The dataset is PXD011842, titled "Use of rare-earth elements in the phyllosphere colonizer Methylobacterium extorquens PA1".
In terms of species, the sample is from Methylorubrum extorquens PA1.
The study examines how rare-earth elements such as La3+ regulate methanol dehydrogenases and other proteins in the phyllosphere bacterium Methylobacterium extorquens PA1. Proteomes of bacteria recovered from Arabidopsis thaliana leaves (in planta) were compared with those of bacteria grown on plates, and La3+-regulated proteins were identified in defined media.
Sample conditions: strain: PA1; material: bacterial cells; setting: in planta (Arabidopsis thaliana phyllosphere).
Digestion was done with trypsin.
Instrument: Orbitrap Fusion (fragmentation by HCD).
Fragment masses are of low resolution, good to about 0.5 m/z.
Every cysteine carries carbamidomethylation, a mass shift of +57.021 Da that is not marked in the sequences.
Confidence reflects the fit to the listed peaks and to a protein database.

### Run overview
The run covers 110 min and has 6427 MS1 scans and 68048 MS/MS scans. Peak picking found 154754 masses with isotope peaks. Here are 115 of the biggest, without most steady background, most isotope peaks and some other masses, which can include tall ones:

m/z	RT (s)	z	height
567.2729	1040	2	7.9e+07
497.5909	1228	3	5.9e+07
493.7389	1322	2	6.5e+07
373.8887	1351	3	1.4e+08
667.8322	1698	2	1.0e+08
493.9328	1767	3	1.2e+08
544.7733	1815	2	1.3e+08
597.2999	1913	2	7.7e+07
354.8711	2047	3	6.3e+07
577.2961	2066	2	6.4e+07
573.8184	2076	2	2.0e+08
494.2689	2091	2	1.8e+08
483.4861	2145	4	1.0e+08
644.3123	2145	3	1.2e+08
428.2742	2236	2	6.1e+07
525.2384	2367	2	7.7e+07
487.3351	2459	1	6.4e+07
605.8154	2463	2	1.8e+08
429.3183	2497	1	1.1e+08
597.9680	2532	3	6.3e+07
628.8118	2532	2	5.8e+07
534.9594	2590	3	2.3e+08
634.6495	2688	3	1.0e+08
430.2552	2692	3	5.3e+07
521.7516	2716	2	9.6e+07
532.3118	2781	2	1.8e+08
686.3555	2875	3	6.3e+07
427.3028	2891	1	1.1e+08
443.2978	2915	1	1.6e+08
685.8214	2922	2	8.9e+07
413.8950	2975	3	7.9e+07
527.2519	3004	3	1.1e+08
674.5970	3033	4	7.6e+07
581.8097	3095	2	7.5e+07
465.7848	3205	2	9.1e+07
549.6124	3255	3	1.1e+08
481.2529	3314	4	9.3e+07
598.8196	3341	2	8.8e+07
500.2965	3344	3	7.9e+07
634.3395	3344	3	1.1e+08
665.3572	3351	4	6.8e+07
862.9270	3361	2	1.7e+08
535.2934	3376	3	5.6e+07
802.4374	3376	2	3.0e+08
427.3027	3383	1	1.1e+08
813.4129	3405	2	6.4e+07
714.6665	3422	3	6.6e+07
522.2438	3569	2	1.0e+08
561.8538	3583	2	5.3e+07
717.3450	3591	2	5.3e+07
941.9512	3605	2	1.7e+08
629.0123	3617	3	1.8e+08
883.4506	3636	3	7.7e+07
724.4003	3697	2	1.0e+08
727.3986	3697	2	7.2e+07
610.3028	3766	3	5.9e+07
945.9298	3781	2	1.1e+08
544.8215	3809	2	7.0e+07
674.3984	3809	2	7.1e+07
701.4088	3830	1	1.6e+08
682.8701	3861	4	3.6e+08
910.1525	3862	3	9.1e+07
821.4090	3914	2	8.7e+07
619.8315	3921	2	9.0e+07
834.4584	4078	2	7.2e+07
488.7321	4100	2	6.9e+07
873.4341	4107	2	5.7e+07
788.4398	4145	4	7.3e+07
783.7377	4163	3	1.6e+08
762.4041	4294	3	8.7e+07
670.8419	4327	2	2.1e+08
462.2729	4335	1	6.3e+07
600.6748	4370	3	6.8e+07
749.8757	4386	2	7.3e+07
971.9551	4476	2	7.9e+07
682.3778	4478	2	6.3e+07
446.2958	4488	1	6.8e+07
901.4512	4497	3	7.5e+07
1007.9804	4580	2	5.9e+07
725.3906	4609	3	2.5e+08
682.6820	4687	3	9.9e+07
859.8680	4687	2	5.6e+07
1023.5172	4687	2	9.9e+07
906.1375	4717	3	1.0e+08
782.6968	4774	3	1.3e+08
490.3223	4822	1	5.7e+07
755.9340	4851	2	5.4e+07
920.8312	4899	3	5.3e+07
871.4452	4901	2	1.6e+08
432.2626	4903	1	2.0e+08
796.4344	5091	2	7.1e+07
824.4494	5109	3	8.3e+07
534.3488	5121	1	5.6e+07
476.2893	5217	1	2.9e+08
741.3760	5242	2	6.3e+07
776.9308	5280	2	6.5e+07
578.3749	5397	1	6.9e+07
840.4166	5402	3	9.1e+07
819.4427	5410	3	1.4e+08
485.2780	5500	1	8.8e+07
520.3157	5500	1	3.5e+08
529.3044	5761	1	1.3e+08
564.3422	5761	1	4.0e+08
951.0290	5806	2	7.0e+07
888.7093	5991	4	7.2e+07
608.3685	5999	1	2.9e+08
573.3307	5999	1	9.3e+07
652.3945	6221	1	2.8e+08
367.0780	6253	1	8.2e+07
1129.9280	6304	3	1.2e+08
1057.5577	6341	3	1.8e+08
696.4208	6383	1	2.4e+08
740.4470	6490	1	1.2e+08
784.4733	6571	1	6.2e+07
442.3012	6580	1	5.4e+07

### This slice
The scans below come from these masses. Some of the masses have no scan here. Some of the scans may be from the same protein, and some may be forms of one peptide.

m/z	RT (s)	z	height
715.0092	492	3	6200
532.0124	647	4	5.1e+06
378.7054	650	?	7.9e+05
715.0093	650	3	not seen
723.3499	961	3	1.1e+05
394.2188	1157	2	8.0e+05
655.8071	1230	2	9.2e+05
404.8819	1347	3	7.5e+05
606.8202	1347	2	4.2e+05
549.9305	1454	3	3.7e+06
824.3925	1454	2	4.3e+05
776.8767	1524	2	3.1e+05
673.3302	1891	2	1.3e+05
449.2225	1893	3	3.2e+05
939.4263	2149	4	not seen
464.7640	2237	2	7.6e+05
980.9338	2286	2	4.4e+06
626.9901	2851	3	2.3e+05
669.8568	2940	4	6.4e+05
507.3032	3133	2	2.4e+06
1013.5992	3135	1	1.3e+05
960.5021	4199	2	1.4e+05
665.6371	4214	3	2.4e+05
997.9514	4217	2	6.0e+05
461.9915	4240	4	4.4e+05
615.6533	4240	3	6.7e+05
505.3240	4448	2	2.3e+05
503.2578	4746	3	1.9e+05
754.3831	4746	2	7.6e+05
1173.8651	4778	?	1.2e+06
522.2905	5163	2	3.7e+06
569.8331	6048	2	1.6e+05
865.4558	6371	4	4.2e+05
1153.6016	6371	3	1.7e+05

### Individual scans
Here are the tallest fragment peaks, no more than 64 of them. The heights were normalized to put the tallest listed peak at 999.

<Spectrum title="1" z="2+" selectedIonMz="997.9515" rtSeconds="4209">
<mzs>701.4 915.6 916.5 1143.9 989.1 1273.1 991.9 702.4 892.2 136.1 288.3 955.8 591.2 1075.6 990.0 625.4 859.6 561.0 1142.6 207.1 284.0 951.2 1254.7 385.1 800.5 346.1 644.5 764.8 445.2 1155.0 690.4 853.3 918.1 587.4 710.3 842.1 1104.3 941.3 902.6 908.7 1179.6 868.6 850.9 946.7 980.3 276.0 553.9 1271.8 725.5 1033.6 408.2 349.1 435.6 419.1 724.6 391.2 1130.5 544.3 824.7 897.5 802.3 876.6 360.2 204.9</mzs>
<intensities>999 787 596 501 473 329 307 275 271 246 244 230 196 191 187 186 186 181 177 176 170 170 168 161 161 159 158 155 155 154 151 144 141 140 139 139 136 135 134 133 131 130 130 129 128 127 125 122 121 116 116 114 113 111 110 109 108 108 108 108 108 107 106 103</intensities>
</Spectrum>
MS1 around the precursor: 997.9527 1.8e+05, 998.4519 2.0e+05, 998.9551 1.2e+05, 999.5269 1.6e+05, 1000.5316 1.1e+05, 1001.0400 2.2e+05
Assignment: AYDDCVENIDVGGPAMIR (confidence 99%)
Peak identities: y2 288.3 | y5 587.4 | y6 644.5 | y7 701.4 | y8 800.5 | y9 915.6 | y11 1142.6 | y12 1271.8 | b7 853.3 | a2 207.1 | prec-H2O²⁺ 989.1 | Imm-Y 136.1 | y7 iso1 702.4

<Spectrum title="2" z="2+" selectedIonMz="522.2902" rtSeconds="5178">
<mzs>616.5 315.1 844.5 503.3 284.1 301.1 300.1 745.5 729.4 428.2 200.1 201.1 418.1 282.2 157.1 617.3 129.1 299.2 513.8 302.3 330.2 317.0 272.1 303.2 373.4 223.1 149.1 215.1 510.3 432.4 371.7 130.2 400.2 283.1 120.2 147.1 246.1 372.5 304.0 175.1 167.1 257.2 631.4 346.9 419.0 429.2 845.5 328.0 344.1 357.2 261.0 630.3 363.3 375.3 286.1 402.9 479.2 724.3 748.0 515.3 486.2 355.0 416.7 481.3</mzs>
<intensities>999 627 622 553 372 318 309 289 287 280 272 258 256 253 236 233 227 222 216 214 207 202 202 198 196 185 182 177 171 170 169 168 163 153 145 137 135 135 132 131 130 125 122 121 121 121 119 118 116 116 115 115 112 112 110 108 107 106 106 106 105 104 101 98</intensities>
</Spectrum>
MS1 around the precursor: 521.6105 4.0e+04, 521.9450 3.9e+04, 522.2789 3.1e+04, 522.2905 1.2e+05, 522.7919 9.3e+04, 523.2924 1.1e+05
Assignment: AALDSASLPAK (confidence 50%); alternatively AETAKVEPAK (confidence 20%); alternatively anything else (confidence 30%)
Peak identities (best match): y1 147.1 | y3 315.1 | y4 428.2 | y5 515.3 | b7 616.5 | b8 729.4 | y1-H2O 129.1 | y2-H2O 200.1 | b7 iso1 617.3

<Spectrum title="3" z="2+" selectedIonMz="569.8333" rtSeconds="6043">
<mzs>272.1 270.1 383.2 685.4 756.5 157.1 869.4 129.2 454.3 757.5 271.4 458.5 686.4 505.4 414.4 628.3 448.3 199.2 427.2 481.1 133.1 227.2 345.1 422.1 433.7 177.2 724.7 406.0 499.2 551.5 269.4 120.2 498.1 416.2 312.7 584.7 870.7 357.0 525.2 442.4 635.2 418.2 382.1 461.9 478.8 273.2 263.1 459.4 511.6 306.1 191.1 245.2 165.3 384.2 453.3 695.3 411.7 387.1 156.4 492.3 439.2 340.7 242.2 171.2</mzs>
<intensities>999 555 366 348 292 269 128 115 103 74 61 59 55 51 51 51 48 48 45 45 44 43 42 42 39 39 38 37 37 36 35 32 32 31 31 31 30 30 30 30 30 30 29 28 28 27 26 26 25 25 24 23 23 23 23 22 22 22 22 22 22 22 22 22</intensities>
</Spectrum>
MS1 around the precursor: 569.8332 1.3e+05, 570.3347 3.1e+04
Assignment: [+43.0058]-LLLAGGLADPR (confidence 90%)
Peak identities: y2 272.1 | y3 387.1 | y6 628.3 | y7 685.4 | y8 756.5 | y9 869.4 | b1 157.1 | b2 270.1 | b3 383.2 | b4 454.3 | a1 129.2 | a2 242.2 | b3 iso1 384.2 | y7 iso1 686.4 | y8 iso1 757.5

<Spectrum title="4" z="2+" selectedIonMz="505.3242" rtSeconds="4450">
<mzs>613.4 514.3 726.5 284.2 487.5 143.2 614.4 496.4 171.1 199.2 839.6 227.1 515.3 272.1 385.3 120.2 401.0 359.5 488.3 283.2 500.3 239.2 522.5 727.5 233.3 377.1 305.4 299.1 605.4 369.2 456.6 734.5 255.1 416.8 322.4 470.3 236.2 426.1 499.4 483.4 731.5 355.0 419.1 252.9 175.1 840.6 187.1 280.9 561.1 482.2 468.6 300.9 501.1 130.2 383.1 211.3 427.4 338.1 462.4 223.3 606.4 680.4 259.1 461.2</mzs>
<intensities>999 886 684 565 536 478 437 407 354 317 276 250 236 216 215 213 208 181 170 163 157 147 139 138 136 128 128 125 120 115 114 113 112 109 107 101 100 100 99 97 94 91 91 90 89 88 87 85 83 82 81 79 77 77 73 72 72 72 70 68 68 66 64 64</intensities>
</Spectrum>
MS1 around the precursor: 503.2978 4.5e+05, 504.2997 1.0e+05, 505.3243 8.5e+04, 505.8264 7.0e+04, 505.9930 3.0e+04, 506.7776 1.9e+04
Assignment: GILLVELPR (confidence 99%)
Peak identities: y1 175.1 | y2 272.1 | y3 385.3 | y4 514.3 | y5 613.4 | y6 726.5 | y7 839.6 | b2 171.1 | b3 284.2 | y2-NH3 255.1 | a2 143.2 | y4 iso1 515.3 | y5 iso1 614.4 | y6 iso1 727.5 | y7 iso1 840.6

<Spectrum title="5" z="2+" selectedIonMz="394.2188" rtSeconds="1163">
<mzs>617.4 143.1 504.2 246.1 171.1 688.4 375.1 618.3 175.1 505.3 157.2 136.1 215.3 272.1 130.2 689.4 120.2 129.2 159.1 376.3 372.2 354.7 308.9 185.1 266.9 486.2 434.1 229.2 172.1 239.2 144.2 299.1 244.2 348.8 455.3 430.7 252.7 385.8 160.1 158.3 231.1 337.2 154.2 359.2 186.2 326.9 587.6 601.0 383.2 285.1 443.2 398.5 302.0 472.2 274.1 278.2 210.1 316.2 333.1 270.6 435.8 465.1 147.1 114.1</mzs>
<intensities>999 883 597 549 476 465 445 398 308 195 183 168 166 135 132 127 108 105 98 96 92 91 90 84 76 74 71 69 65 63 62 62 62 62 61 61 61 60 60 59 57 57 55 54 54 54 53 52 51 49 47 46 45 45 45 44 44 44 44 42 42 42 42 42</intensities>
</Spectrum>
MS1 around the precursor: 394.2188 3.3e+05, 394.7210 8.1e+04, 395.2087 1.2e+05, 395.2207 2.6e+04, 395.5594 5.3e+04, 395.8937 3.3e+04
Assignment: VALEEAR (confidence 99%)
Peak identities: y1 175.1 | y2 246.1 | y3 375.1 | y4 504.2 | y5 617.4 | y6 688.4 | b2 171.1 | y2-NH3 229.2 | y4-H2O 486.2 | a2 143.1 | y4 iso1 505.3 | y5 iso1 618.3 | y6 iso1 689.4

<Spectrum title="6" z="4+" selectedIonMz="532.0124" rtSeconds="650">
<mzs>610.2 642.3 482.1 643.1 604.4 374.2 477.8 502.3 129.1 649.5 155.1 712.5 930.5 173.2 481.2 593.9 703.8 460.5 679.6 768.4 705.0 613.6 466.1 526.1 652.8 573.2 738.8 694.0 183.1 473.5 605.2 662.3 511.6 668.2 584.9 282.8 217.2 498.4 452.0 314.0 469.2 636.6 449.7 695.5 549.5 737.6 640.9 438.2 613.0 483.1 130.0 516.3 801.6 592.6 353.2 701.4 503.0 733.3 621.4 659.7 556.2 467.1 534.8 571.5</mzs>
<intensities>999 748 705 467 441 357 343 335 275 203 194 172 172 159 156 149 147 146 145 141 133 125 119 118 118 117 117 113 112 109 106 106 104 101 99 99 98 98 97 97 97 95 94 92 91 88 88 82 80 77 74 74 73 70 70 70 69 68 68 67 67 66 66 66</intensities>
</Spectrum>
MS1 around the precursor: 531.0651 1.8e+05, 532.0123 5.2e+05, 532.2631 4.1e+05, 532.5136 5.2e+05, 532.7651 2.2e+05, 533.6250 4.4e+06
Assignment: EAPPEKSAEAGKGGDQAQQAR (confidence 99%)
Peak identities: y3 374.2 | y4 502.3 | y5 573.2 | y6 701.4 | y9 930.5 | y12²⁺ 593.9 | y14²⁺ 694.0 | y15²⁺ 737.6 | y16²⁺ 801.6 | y18³⁺ 610.2 | y19³⁺ 642.3 | y5-NH3 556.2 | b2-H2O 183.1 | a2 173.2 | b18³⁺ or y12-H2O²⁺ 584.9

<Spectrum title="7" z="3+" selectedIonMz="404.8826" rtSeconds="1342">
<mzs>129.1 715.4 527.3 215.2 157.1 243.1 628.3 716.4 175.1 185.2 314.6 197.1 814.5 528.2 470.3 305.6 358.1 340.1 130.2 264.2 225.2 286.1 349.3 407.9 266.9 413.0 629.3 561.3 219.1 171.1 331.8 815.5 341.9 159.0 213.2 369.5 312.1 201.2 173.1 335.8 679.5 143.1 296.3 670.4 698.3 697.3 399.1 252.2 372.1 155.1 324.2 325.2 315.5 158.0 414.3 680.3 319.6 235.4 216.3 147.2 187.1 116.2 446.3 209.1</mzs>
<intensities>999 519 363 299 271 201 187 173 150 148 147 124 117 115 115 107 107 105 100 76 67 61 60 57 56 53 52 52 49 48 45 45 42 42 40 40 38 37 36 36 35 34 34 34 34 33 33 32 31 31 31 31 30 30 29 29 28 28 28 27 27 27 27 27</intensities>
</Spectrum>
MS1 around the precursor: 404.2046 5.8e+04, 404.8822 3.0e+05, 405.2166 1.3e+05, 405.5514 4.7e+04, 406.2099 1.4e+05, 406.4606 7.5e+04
Assignment: GVELVSTGGTHR (confidence 99%)
Peak identities: y1 175.1 | y2 312.1 | y5 527.3 | y6 628.3 | y6²⁺ 314.6 | y7 715.4 | y7²⁺ 358.1 | y8 814.5 | y8²⁺ 407.9 | b3 286.1 | a2 129.1 | y4 or a5 470.3 | y5 iso1 528.2 | y6 iso1 629.3 | y7 iso1 716.4 | y8 iso1 815.5

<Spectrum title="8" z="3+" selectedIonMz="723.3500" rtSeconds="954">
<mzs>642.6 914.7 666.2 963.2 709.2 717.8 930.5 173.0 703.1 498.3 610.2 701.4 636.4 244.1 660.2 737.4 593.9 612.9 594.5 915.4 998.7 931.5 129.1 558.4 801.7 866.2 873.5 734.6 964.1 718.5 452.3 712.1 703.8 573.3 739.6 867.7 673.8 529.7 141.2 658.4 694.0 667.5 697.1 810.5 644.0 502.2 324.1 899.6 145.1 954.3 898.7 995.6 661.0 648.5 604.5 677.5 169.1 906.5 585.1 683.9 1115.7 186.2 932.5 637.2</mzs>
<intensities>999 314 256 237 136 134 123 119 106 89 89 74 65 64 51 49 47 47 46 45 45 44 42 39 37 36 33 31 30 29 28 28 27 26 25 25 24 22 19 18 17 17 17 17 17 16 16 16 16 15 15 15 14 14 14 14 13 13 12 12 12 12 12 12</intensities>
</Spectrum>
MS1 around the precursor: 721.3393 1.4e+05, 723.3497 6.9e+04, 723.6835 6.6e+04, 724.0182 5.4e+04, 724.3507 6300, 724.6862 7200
Relative to scan 6, the neutral mass is about 43.01 Da heavier. The peaks in common include scan 6's y5, y6, y9, y12²⁺, y15²⁺, y16²⁺, y18³⁺ and y19³⁺.
Assignment: [+43.0058]-EAPPEKSAEAGKGGDQAQQAR (confidence 90%)
Peak identities: y5 573.3 | y6 701.4 | y8 873.5 | y9 930.5 | y10²⁺ 529.7 | y11²⁺ 558.4 | y12²⁺ 593.9 | y15²⁺ 737.4 | y16²⁺ 801.7 | y17²⁺ 866.2 | y18²⁺ 914.7 | y18³⁺ 610.2 | y19²⁺ 963.2 | y19³⁺ 642.6 | y20²⁺ 998.7 | y20³⁺ 666.2 | b1 173.0 | b2 244.1 | b15²⁺ 734.6 | prec-H2O³⁺ 717.8 | y9 iso1 931.5

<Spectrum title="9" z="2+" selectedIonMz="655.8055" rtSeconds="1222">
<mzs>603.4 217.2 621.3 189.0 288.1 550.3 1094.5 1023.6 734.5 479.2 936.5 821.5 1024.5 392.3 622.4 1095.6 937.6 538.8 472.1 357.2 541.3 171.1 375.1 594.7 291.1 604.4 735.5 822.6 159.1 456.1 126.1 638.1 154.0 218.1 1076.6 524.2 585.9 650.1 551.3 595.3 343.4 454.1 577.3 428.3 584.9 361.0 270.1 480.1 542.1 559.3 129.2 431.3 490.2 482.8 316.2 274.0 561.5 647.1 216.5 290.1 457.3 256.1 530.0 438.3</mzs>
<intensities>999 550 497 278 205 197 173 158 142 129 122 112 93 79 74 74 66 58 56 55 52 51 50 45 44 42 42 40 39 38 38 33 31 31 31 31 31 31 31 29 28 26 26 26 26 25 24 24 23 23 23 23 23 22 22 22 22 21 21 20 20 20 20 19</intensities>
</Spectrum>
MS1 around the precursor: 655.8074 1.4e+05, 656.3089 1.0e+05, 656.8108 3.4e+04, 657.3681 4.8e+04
Assignment: SEASDSIAASTGSK (confidence 99%)
Peak identities: y3 291.1 | y4 392.3 | y5 479.2 | y6 550.3 | y7 621.3 | y8 734.5 | y9 821.5 | y10 936.5 | y11 1023.6 | y12 1094.5 | b2 217.2 | b3 288.1 | b4 375.1 | b5 490.2 | b6 577.3 | y1-H2O 129.2 | y12-H2O 1076.6 | y13-H2O²⁺ 603.4 | b3-H2O 270.1 | b4-H2O 357.2 | b5-H2O 472.1 | b6-H2O 559.3 | a2 189.0 | y5 iso1 480.1 | y6 iso1 551.3 | y7 iso1 622.4 | y8 iso1 735.5 | y9 iso1 822.6 | y10 iso1 937.6 | y11 iso1 1024.5 | y12 iso1 1095.6

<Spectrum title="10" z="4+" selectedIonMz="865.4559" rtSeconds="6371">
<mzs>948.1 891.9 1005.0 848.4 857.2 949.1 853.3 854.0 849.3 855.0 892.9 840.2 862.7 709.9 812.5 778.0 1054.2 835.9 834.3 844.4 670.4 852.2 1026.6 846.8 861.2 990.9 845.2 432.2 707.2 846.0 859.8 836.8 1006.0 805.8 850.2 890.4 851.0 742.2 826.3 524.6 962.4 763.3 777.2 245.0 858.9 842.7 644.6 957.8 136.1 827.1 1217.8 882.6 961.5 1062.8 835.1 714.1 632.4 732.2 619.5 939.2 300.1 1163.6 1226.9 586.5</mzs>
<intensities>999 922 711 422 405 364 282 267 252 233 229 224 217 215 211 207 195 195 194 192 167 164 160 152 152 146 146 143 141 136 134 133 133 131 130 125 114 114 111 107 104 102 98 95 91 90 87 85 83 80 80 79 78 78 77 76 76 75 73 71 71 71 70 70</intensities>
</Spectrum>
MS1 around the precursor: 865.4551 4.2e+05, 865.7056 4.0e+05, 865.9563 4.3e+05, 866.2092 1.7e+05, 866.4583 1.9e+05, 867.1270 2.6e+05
Assignment: DNPEHQAALAAHGIGAIDLLVVNLYPFEETLK (confidence 90%)
Peak identities: y5 619.5 | y8 1026.6 | b10²⁺ 524.6 | b15²⁺ 742.2 | b17²⁺ 834.3 | b18²⁺ 891.9 | b19²⁺ 948.1 | b19³⁺ 632.4 | b20²⁺ 1005.0 | b21²⁺ 1054.2 | b18-H2O²⁺ 882.6 | b19-H2O²⁺ 939.2 | b8²⁺ or y7²⁺ 432.2 | prec-H2O⁴⁺ 861.2 | Imm-Y 136.1

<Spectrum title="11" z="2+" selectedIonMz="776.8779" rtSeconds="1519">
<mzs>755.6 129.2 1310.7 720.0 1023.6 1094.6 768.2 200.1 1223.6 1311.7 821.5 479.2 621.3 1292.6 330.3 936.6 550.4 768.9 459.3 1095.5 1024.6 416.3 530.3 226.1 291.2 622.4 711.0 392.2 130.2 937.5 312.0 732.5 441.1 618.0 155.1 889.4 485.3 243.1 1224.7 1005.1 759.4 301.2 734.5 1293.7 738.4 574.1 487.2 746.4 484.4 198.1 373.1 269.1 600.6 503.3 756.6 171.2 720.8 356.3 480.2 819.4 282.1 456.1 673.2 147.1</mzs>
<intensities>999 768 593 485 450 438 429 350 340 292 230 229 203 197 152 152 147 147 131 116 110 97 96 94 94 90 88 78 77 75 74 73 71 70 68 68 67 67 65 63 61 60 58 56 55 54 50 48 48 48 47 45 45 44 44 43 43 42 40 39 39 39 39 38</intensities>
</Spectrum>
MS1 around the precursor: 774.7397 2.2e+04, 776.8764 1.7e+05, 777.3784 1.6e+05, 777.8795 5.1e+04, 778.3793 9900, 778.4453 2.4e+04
Relative to scan 9, the neutral mass is about 242.14 Da heavier. Shared peaks include scan 9's y5, y6, y7, y8, y9, y10, y11 and y12. Moved by the same mass: that scan's b2 to 459.3 (b4 here), b3 to 530.3 (b5 here), b5 to 732.5 (b7 here), b6 to 819.4 (b8 here).
Assignment: [+43.0058]-AKSEASDSIAASTGSK (confidence 70%); alternatively AK[+43.0058]SEASDSIAASTGSK (confidence 15%)
Peak identities (best match): y1 147.1 | y3 291.2 | y4 392.2 | y5 479.2 | y6 550.4 | y7 621.3 | y8 734.5 | y9 821.5 | y10 936.6 | y11 1023.6 | y12 1094.6 | y13 1223.6 | y14 1310.7 | y15²⁺ 720.0 | b2 243.1 | b3 330.3 | b4 459.3 | b5 530.3 | b7 732.5 | b8 819.4 | y1-H2O 129.2 | y14-H2O 1292.6 | y15-H2O²⁺ 711.0 | b2-NH3 226.1 | b4-H2O 441.1 | prec-H2O²⁺ 768.2 | y5 iso1 480.2 | y7 iso1 622.4 | y10 iso1 937.5 | y11 iso1 1024.6 | y12 iso1 1095.5 | y13 iso1 1224.7 | y14 iso1 1311.7

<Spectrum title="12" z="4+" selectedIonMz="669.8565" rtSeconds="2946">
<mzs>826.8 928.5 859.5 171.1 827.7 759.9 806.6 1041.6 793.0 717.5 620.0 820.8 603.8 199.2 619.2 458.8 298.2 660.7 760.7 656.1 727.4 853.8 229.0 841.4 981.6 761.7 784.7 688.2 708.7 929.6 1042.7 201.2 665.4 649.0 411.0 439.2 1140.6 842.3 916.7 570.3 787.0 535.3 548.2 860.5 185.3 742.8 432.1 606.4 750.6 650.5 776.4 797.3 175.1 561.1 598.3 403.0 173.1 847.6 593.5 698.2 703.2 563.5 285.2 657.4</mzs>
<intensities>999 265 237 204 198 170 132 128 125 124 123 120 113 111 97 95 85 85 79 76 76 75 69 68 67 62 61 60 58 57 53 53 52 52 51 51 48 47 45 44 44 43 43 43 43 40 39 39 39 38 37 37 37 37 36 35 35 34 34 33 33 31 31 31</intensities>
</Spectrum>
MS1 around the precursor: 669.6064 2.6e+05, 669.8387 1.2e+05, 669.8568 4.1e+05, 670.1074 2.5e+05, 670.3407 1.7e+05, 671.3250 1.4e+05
Assignment: no confident match

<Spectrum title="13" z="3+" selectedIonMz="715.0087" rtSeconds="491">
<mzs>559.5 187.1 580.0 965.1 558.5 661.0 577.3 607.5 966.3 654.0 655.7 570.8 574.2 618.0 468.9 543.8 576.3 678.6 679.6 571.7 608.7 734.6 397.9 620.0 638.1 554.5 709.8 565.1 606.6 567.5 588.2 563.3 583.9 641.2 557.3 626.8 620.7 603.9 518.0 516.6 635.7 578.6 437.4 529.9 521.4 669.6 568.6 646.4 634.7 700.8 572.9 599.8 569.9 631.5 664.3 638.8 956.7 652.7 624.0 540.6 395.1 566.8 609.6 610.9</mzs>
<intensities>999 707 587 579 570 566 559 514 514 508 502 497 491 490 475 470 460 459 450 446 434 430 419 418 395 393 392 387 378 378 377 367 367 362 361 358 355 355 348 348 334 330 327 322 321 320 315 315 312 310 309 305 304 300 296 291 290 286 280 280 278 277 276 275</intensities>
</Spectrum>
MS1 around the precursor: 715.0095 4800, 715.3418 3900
Assignment: TIAAHREGEGQTGTGGQTDTR (confidence 90%)
Peak identities: y5 620.0 | b11-H2O²⁺ 566.8 | b9 or y19²⁺ 965.1

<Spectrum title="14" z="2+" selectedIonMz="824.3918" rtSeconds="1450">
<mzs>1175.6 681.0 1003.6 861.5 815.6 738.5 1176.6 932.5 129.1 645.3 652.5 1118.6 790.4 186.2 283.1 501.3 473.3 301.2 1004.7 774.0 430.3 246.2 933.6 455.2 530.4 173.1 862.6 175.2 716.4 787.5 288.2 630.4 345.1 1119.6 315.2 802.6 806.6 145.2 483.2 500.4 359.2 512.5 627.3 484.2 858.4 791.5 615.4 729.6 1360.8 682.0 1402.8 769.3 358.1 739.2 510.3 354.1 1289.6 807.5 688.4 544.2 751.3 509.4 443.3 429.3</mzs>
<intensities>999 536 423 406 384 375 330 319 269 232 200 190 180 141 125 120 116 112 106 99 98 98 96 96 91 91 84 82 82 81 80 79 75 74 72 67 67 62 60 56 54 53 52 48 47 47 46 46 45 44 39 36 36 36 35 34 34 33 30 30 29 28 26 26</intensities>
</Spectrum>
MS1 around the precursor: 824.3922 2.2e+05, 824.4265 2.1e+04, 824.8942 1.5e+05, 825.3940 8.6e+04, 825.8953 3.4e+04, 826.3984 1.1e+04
Assignment: TADGKGDAAACEAAIAR (confidence 99%)
Peak identities: y1 175.2 | y2 246.2 | y3 359.2 | y4 430.3 | y5 501.3 | y6 630.4 | y7 790.4 | y8 861.5 | y9 932.5 | y10 1003.6 | y11 1118.6 | y12 1175.6 | y13²⁺ 652.5 | y14 1360.8 | y14²⁺ 681.0 | y15²⁺ 738.5 | y16²⁺ 774.0 | b2 173.1 | b3 288.2 | b4 345.1 | b5 473.3 | b6 530.4 | b7 645.3 | b8 716.4 | b9 787.5 | b10 858.4 | b14 1289.6 | b15 1402.8 | b5-H2O 455.2 | b7-H2O 627.3 | b9-H2O 769.3 | a2 145.2 | a8 688.4 | prec-H2O²⁺ 815.6 | y7 iso1 791.5 | y8 iso1 862.6 | y9 iso1 933.6 | y10 iso1 1004.7 | y12 iso1 1176.6

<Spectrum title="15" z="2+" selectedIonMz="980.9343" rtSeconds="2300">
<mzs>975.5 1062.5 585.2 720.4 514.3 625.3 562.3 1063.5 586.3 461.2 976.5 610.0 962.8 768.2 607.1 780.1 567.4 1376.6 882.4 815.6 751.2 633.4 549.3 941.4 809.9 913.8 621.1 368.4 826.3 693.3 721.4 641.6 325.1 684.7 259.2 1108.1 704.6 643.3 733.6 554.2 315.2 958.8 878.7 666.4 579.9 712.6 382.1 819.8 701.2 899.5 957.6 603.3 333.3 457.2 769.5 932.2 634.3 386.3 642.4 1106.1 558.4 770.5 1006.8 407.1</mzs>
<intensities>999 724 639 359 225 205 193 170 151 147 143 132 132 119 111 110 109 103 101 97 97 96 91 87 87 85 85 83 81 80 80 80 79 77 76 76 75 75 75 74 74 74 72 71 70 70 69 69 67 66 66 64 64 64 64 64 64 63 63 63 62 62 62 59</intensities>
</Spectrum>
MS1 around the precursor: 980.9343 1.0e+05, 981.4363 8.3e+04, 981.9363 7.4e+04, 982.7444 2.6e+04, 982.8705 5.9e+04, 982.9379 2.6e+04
Assignment: no reliable match

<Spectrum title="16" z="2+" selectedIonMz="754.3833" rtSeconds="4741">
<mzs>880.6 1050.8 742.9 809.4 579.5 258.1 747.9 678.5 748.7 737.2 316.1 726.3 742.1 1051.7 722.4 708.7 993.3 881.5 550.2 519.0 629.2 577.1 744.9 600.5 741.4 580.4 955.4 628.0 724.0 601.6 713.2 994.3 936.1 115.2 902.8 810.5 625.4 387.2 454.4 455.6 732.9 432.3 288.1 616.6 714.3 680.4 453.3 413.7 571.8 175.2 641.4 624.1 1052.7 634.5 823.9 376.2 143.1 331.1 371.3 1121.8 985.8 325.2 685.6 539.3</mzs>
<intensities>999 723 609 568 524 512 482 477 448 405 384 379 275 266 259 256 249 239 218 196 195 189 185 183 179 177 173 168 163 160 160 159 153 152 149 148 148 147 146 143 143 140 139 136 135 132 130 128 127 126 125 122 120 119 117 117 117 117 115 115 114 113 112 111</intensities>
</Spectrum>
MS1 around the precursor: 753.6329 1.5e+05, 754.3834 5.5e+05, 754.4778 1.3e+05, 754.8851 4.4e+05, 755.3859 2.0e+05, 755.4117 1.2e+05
Assignment: AADEAGLAMVFTGVR (confidence 99%)
Peak identities: y1 175.2 | y3 331.1 | y4 432.3 | y5 579.5 | y6 678.5 | y7 809.4 | y8 880.6 | y10 1050.8 | y11 1121.8 | b2 143.1 | b3 258.1 | b4 387.2 | a2 115.2 | y5 iso1 580.4 | y7 iso1 810.5 | y8 iso1 881.5 | y10 iso1 1051.7

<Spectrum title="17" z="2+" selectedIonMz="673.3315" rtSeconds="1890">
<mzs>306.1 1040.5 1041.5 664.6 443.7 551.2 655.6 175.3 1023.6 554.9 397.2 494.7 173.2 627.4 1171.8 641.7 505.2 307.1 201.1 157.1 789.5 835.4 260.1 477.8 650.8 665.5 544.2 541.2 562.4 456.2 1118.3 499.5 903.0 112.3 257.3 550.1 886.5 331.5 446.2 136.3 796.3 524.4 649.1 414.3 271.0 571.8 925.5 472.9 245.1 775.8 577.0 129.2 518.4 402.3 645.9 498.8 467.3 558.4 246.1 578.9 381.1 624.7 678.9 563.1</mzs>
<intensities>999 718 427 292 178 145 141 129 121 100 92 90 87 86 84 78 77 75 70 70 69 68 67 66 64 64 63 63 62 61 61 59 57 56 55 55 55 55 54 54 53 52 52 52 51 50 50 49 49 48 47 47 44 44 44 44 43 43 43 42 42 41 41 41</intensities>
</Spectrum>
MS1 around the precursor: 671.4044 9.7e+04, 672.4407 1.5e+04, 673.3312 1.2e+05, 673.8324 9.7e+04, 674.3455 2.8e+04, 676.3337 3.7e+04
Assignment: RAPSEAELADMR (confidence 99%)
Peak identities: y1 175.3 | y2 306.1 | b5 541.2 | b9 925.5 | b10 1040.5 | b11 1171.8 | y1-H2O 157.1 | b5-NH3 524.4 | b10-NH3 1023.6 | a1 129.2 | prec-H2O²⁺ 664.6 | b10 iso1 1041.5

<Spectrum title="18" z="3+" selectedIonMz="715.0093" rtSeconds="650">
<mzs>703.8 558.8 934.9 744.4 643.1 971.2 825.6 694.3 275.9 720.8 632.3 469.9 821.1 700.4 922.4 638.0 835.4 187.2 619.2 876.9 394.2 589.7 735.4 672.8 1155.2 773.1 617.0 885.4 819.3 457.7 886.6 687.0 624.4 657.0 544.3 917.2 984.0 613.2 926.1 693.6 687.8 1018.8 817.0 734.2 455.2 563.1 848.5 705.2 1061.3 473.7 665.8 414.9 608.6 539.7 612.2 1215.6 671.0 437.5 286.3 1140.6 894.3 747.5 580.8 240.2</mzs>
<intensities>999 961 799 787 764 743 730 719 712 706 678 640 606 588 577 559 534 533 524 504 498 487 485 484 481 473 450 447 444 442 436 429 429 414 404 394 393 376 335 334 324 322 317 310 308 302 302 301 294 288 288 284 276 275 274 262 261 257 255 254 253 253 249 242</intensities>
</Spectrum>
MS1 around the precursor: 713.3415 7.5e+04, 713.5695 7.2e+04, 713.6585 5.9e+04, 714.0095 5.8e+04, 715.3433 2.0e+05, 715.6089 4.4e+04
Assignment: TIAAHREGEGQTGTGGQTDTR (confidence 90%)
Peak identities: y2 275.9 | y8 835.4 | y12²⁺ 589.7 | y15²⁺ 747.5 | y16²⁺ 825.6 | y17²⁺ 894.3 | b3 286.3 | b18²⁺ 876.9 | b19²⁺ 934.9 | y12-H2O²⁺ 580.8 | a2 187.2 | y7 or b15²⁺ 734.2

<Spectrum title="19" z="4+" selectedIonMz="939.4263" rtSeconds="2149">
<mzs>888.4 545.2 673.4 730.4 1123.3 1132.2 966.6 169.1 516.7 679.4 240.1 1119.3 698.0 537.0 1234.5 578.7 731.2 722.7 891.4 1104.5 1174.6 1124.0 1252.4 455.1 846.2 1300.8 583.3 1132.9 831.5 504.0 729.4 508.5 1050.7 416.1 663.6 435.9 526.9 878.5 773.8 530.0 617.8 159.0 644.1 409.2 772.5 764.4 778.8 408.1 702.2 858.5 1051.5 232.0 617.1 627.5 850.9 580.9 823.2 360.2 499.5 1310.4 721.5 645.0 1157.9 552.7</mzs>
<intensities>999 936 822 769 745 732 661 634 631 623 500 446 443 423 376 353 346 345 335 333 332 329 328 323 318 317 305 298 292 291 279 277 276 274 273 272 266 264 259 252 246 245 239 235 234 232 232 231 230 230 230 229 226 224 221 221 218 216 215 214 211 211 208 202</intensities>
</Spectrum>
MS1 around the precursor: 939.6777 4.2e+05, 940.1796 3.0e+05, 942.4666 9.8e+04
Assignment: no peptide assigned

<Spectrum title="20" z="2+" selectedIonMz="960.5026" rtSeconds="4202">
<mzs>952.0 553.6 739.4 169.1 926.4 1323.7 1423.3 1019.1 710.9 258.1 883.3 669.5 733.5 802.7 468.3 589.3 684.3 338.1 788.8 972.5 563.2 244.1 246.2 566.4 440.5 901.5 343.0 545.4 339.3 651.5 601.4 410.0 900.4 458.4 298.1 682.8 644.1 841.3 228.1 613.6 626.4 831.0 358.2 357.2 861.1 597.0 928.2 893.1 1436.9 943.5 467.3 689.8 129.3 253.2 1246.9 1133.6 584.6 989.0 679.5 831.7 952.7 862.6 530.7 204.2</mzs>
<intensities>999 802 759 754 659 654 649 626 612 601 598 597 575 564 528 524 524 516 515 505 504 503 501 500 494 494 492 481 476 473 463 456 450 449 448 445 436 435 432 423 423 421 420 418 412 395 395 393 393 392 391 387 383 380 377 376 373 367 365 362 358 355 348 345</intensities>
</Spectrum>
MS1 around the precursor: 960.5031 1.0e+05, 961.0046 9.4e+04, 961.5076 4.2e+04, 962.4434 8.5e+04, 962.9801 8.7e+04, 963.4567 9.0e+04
Assignment: QVQELAYGETITETLPK (confidence 90%)
Peak identities: y2 244.1 | y3 357.2 | y4 458.4 | y11²⁺ 626.4 | b2 228.1 | b6 669.5 | b3-H2O 338.1 | b4-H2O 467.3

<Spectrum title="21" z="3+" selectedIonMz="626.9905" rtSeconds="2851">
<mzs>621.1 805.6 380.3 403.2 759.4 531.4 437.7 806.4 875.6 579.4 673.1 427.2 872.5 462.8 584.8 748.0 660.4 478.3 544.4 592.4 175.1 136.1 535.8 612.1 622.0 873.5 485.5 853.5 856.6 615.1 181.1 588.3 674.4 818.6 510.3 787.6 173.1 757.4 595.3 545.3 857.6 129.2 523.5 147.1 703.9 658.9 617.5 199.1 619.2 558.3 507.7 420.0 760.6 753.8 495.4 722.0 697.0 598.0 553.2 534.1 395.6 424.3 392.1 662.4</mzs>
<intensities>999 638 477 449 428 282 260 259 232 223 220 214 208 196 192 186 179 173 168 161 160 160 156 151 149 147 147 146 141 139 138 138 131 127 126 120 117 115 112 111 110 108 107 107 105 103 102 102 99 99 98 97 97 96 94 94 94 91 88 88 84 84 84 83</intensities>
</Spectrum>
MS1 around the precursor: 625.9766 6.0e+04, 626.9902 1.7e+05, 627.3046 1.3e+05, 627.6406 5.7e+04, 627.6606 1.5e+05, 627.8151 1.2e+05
Assignment: EGVKYVAAGMNPMDLKR (confidence 90%)
Peak identities: y1 175.1 | y5 662.4 | y6 759.4 | y6²⁺ 380.3 | b8 818.6 | y4 or y9²⁺ 531.4 | b9 or y16²⁺ 875.6 | prec-H2O³⁺ 621.1 | Imm-Y 136.1 | y6 iso1 760.6

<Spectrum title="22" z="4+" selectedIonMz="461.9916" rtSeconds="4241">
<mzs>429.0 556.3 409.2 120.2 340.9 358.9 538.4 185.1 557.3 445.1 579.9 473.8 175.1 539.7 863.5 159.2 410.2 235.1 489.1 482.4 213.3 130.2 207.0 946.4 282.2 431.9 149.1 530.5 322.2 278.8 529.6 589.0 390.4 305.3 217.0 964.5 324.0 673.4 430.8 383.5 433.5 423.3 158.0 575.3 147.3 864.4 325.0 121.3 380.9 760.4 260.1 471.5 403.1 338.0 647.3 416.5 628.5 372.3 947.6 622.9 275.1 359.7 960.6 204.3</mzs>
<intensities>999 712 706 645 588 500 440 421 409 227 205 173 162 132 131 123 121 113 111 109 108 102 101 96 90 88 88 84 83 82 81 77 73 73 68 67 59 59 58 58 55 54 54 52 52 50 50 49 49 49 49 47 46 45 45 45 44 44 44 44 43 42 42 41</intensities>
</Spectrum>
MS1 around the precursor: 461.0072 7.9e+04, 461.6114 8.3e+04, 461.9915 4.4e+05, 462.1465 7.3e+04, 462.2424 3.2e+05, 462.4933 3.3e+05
Assignment: VLSVHHWTDTLFSFR (confidence 99%)
Peak identities: y1 175.1 | y2 322.2 | y3 409.2 | y4 556.3 | y4²⁺ 278.8 | b2 213.3 | b6 673.4 | b8 960.6 | b9²⁺ 538.4 | b10²⁺ 589.0 | b3-H2O 282.2 | b10-H2O²⁺ 579.9 | a2 185.1 | Imm-F 120.2 | Imm-W 159.2 | y3 iso1 410.2

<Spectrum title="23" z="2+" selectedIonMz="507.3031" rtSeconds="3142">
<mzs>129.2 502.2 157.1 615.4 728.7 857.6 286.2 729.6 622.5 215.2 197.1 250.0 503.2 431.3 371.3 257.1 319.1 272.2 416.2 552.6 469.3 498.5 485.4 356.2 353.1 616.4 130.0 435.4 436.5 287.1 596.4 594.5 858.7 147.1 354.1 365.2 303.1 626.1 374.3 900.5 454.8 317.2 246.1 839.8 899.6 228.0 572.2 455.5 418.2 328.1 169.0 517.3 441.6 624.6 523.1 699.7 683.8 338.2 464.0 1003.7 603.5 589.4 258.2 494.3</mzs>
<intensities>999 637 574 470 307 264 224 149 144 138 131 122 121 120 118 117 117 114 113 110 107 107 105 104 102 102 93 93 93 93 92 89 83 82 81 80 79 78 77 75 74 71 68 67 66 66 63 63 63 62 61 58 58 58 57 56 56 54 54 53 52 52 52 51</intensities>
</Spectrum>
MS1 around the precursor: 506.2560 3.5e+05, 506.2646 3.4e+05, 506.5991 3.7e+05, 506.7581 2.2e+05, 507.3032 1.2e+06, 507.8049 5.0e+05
Assignment: GVELLANAVK (confidence 99%)
Peak identities: y1 147.1 | y3 317.2 | y4 431.3 | y5 502.2 | y6 615.4 | y7 728.7 | y8 857.6 | b2 157.1 | b3 286.2 | b5-H2O 494.3 | a2 129.2 | a4 371.3 | prec-H2O²⁺ 498.5 | y5 iso1 503.2 | y6 iso1 616.4 | y7 iso1 729.6 | y8 iso1 858.7

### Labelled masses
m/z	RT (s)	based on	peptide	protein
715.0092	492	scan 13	TIAAHREGEGQTGTGGQTDTR	Uncharacterized protein (A0AAX3WGW8)
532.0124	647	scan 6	EAPPEKSAEAGKGGDQAQQAR	Uncharacterized protein (A0AAX3WGW8)
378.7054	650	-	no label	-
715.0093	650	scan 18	TIAAHREGEGQTGTGGQTDTR	Uncharacterized protein (A0AAX3WGW8)
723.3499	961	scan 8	[+43.0058]-EAPPEKSAEAGKGGDQAQQAR	Uncharacterized protein (A0AAX3WGW8)
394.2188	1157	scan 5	VALEEAR	Uncharacterized protein (A0AAX3WGW8)
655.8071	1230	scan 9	SEASDSIAASTGSK	Uncharacterized protein (A0AAX3WGW8)
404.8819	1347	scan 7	GVELVSTGGTHR	purH
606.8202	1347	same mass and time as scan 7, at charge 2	GVELVSTGGTHR	purH
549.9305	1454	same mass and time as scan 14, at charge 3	TADGKGDAAACEAAIAR	Uncharacterized protein (A0AAX3WGW8)
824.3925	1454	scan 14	TADGKGDAAACEAAIAR	Uncharacterized protein (A0AAX3WGW8)
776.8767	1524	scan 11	[+43.0058]-AKSEASDSIAASTGSK (site uncertain)	Uncharacterized protein (A0AAX3WGW8)
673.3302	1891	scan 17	RAPSEAELADMR	purH
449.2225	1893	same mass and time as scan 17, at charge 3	RAPSEAELADMR	purH
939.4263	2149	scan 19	no label	-
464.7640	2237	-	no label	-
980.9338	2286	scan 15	no label	-
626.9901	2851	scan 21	EGVKYVAAGMNPMDLKR	60 kDa chaperonin (A0A2N9AYJ1)
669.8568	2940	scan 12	no label	-
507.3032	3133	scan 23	GVELLANAVK	60 kDa chaperonin (A0A2N9AYJ1)
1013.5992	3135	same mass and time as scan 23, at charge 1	GVELLANAVK	60 kDa chaperonin (A0A2N9AYJ1)
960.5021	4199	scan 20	QVQELAYGETITETLPK	fpr
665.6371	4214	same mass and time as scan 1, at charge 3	AYDDCVENIDVGGPAMIR	purH
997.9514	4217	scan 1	AYDDCVENIDVGGPAMIR	purH
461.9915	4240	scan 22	VLSVHHWTDTLFSFR	fpr
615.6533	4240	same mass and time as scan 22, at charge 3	VLSVHHWTDTLFSFR	fpr
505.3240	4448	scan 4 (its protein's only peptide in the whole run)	GILLVELPR	CpaD family pilus assembly protein (A0AAX3W983) (rests on one peptide)
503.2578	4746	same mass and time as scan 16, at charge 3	AADEAGLAMVFTGVR	purH
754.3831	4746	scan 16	AADEAGLAMVFTGVR	purH
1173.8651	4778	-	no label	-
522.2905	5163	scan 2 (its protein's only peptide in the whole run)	AALDSASLPAK (uncertain)	Uncharacterized protein (A0A2N9AYP4), if the peptide is right (rests on one peptide)
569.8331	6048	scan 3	[+43.0058]-LLLAGGLADPR	purH
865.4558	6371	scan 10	DNPEHQAALAAHGIGAIDLLVVNLYPFEETLK	purH
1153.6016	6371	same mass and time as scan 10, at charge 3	DNPEHQAALAAHGIGAIDLLVVNLYPFEETLK	purH

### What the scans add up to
- Scans 1, 3, 7, 10, 16 and 17: 6 peptides of Bifunctional purine biosynthesis protein PurH (purH, B7KPP2, Methylorubrum extorquens). These scans cover residues 32-43, 85-116, 120-137, 359-369, 403-414 and 514-528 of its 532 residues.
- Scans 5, 6, 8, 9, 11, 13, 14 and 18: 6 peptides of Uncharacterized protein (KEC54_25995, A0AAX3WGW8, Methylorubrum extorquens). These scans cover residues 38-119 of its 128 residues.
- Scans 20 and 22: 2 peptides of Ferredoxin--NADP reductase (fpr, A0A1S1P015, Methylorubrum extorquens). These scans cover residues 9-23 and 146-162 of its 257 residues.
- Scans 21 and 23: 2 peptides of 60 kDa chaperonin (TK0001_5830, A0A2N9AYJ1, Methylorubrum extorquens). These scans cover residues 19-28 and 102-118 of its 256 residues.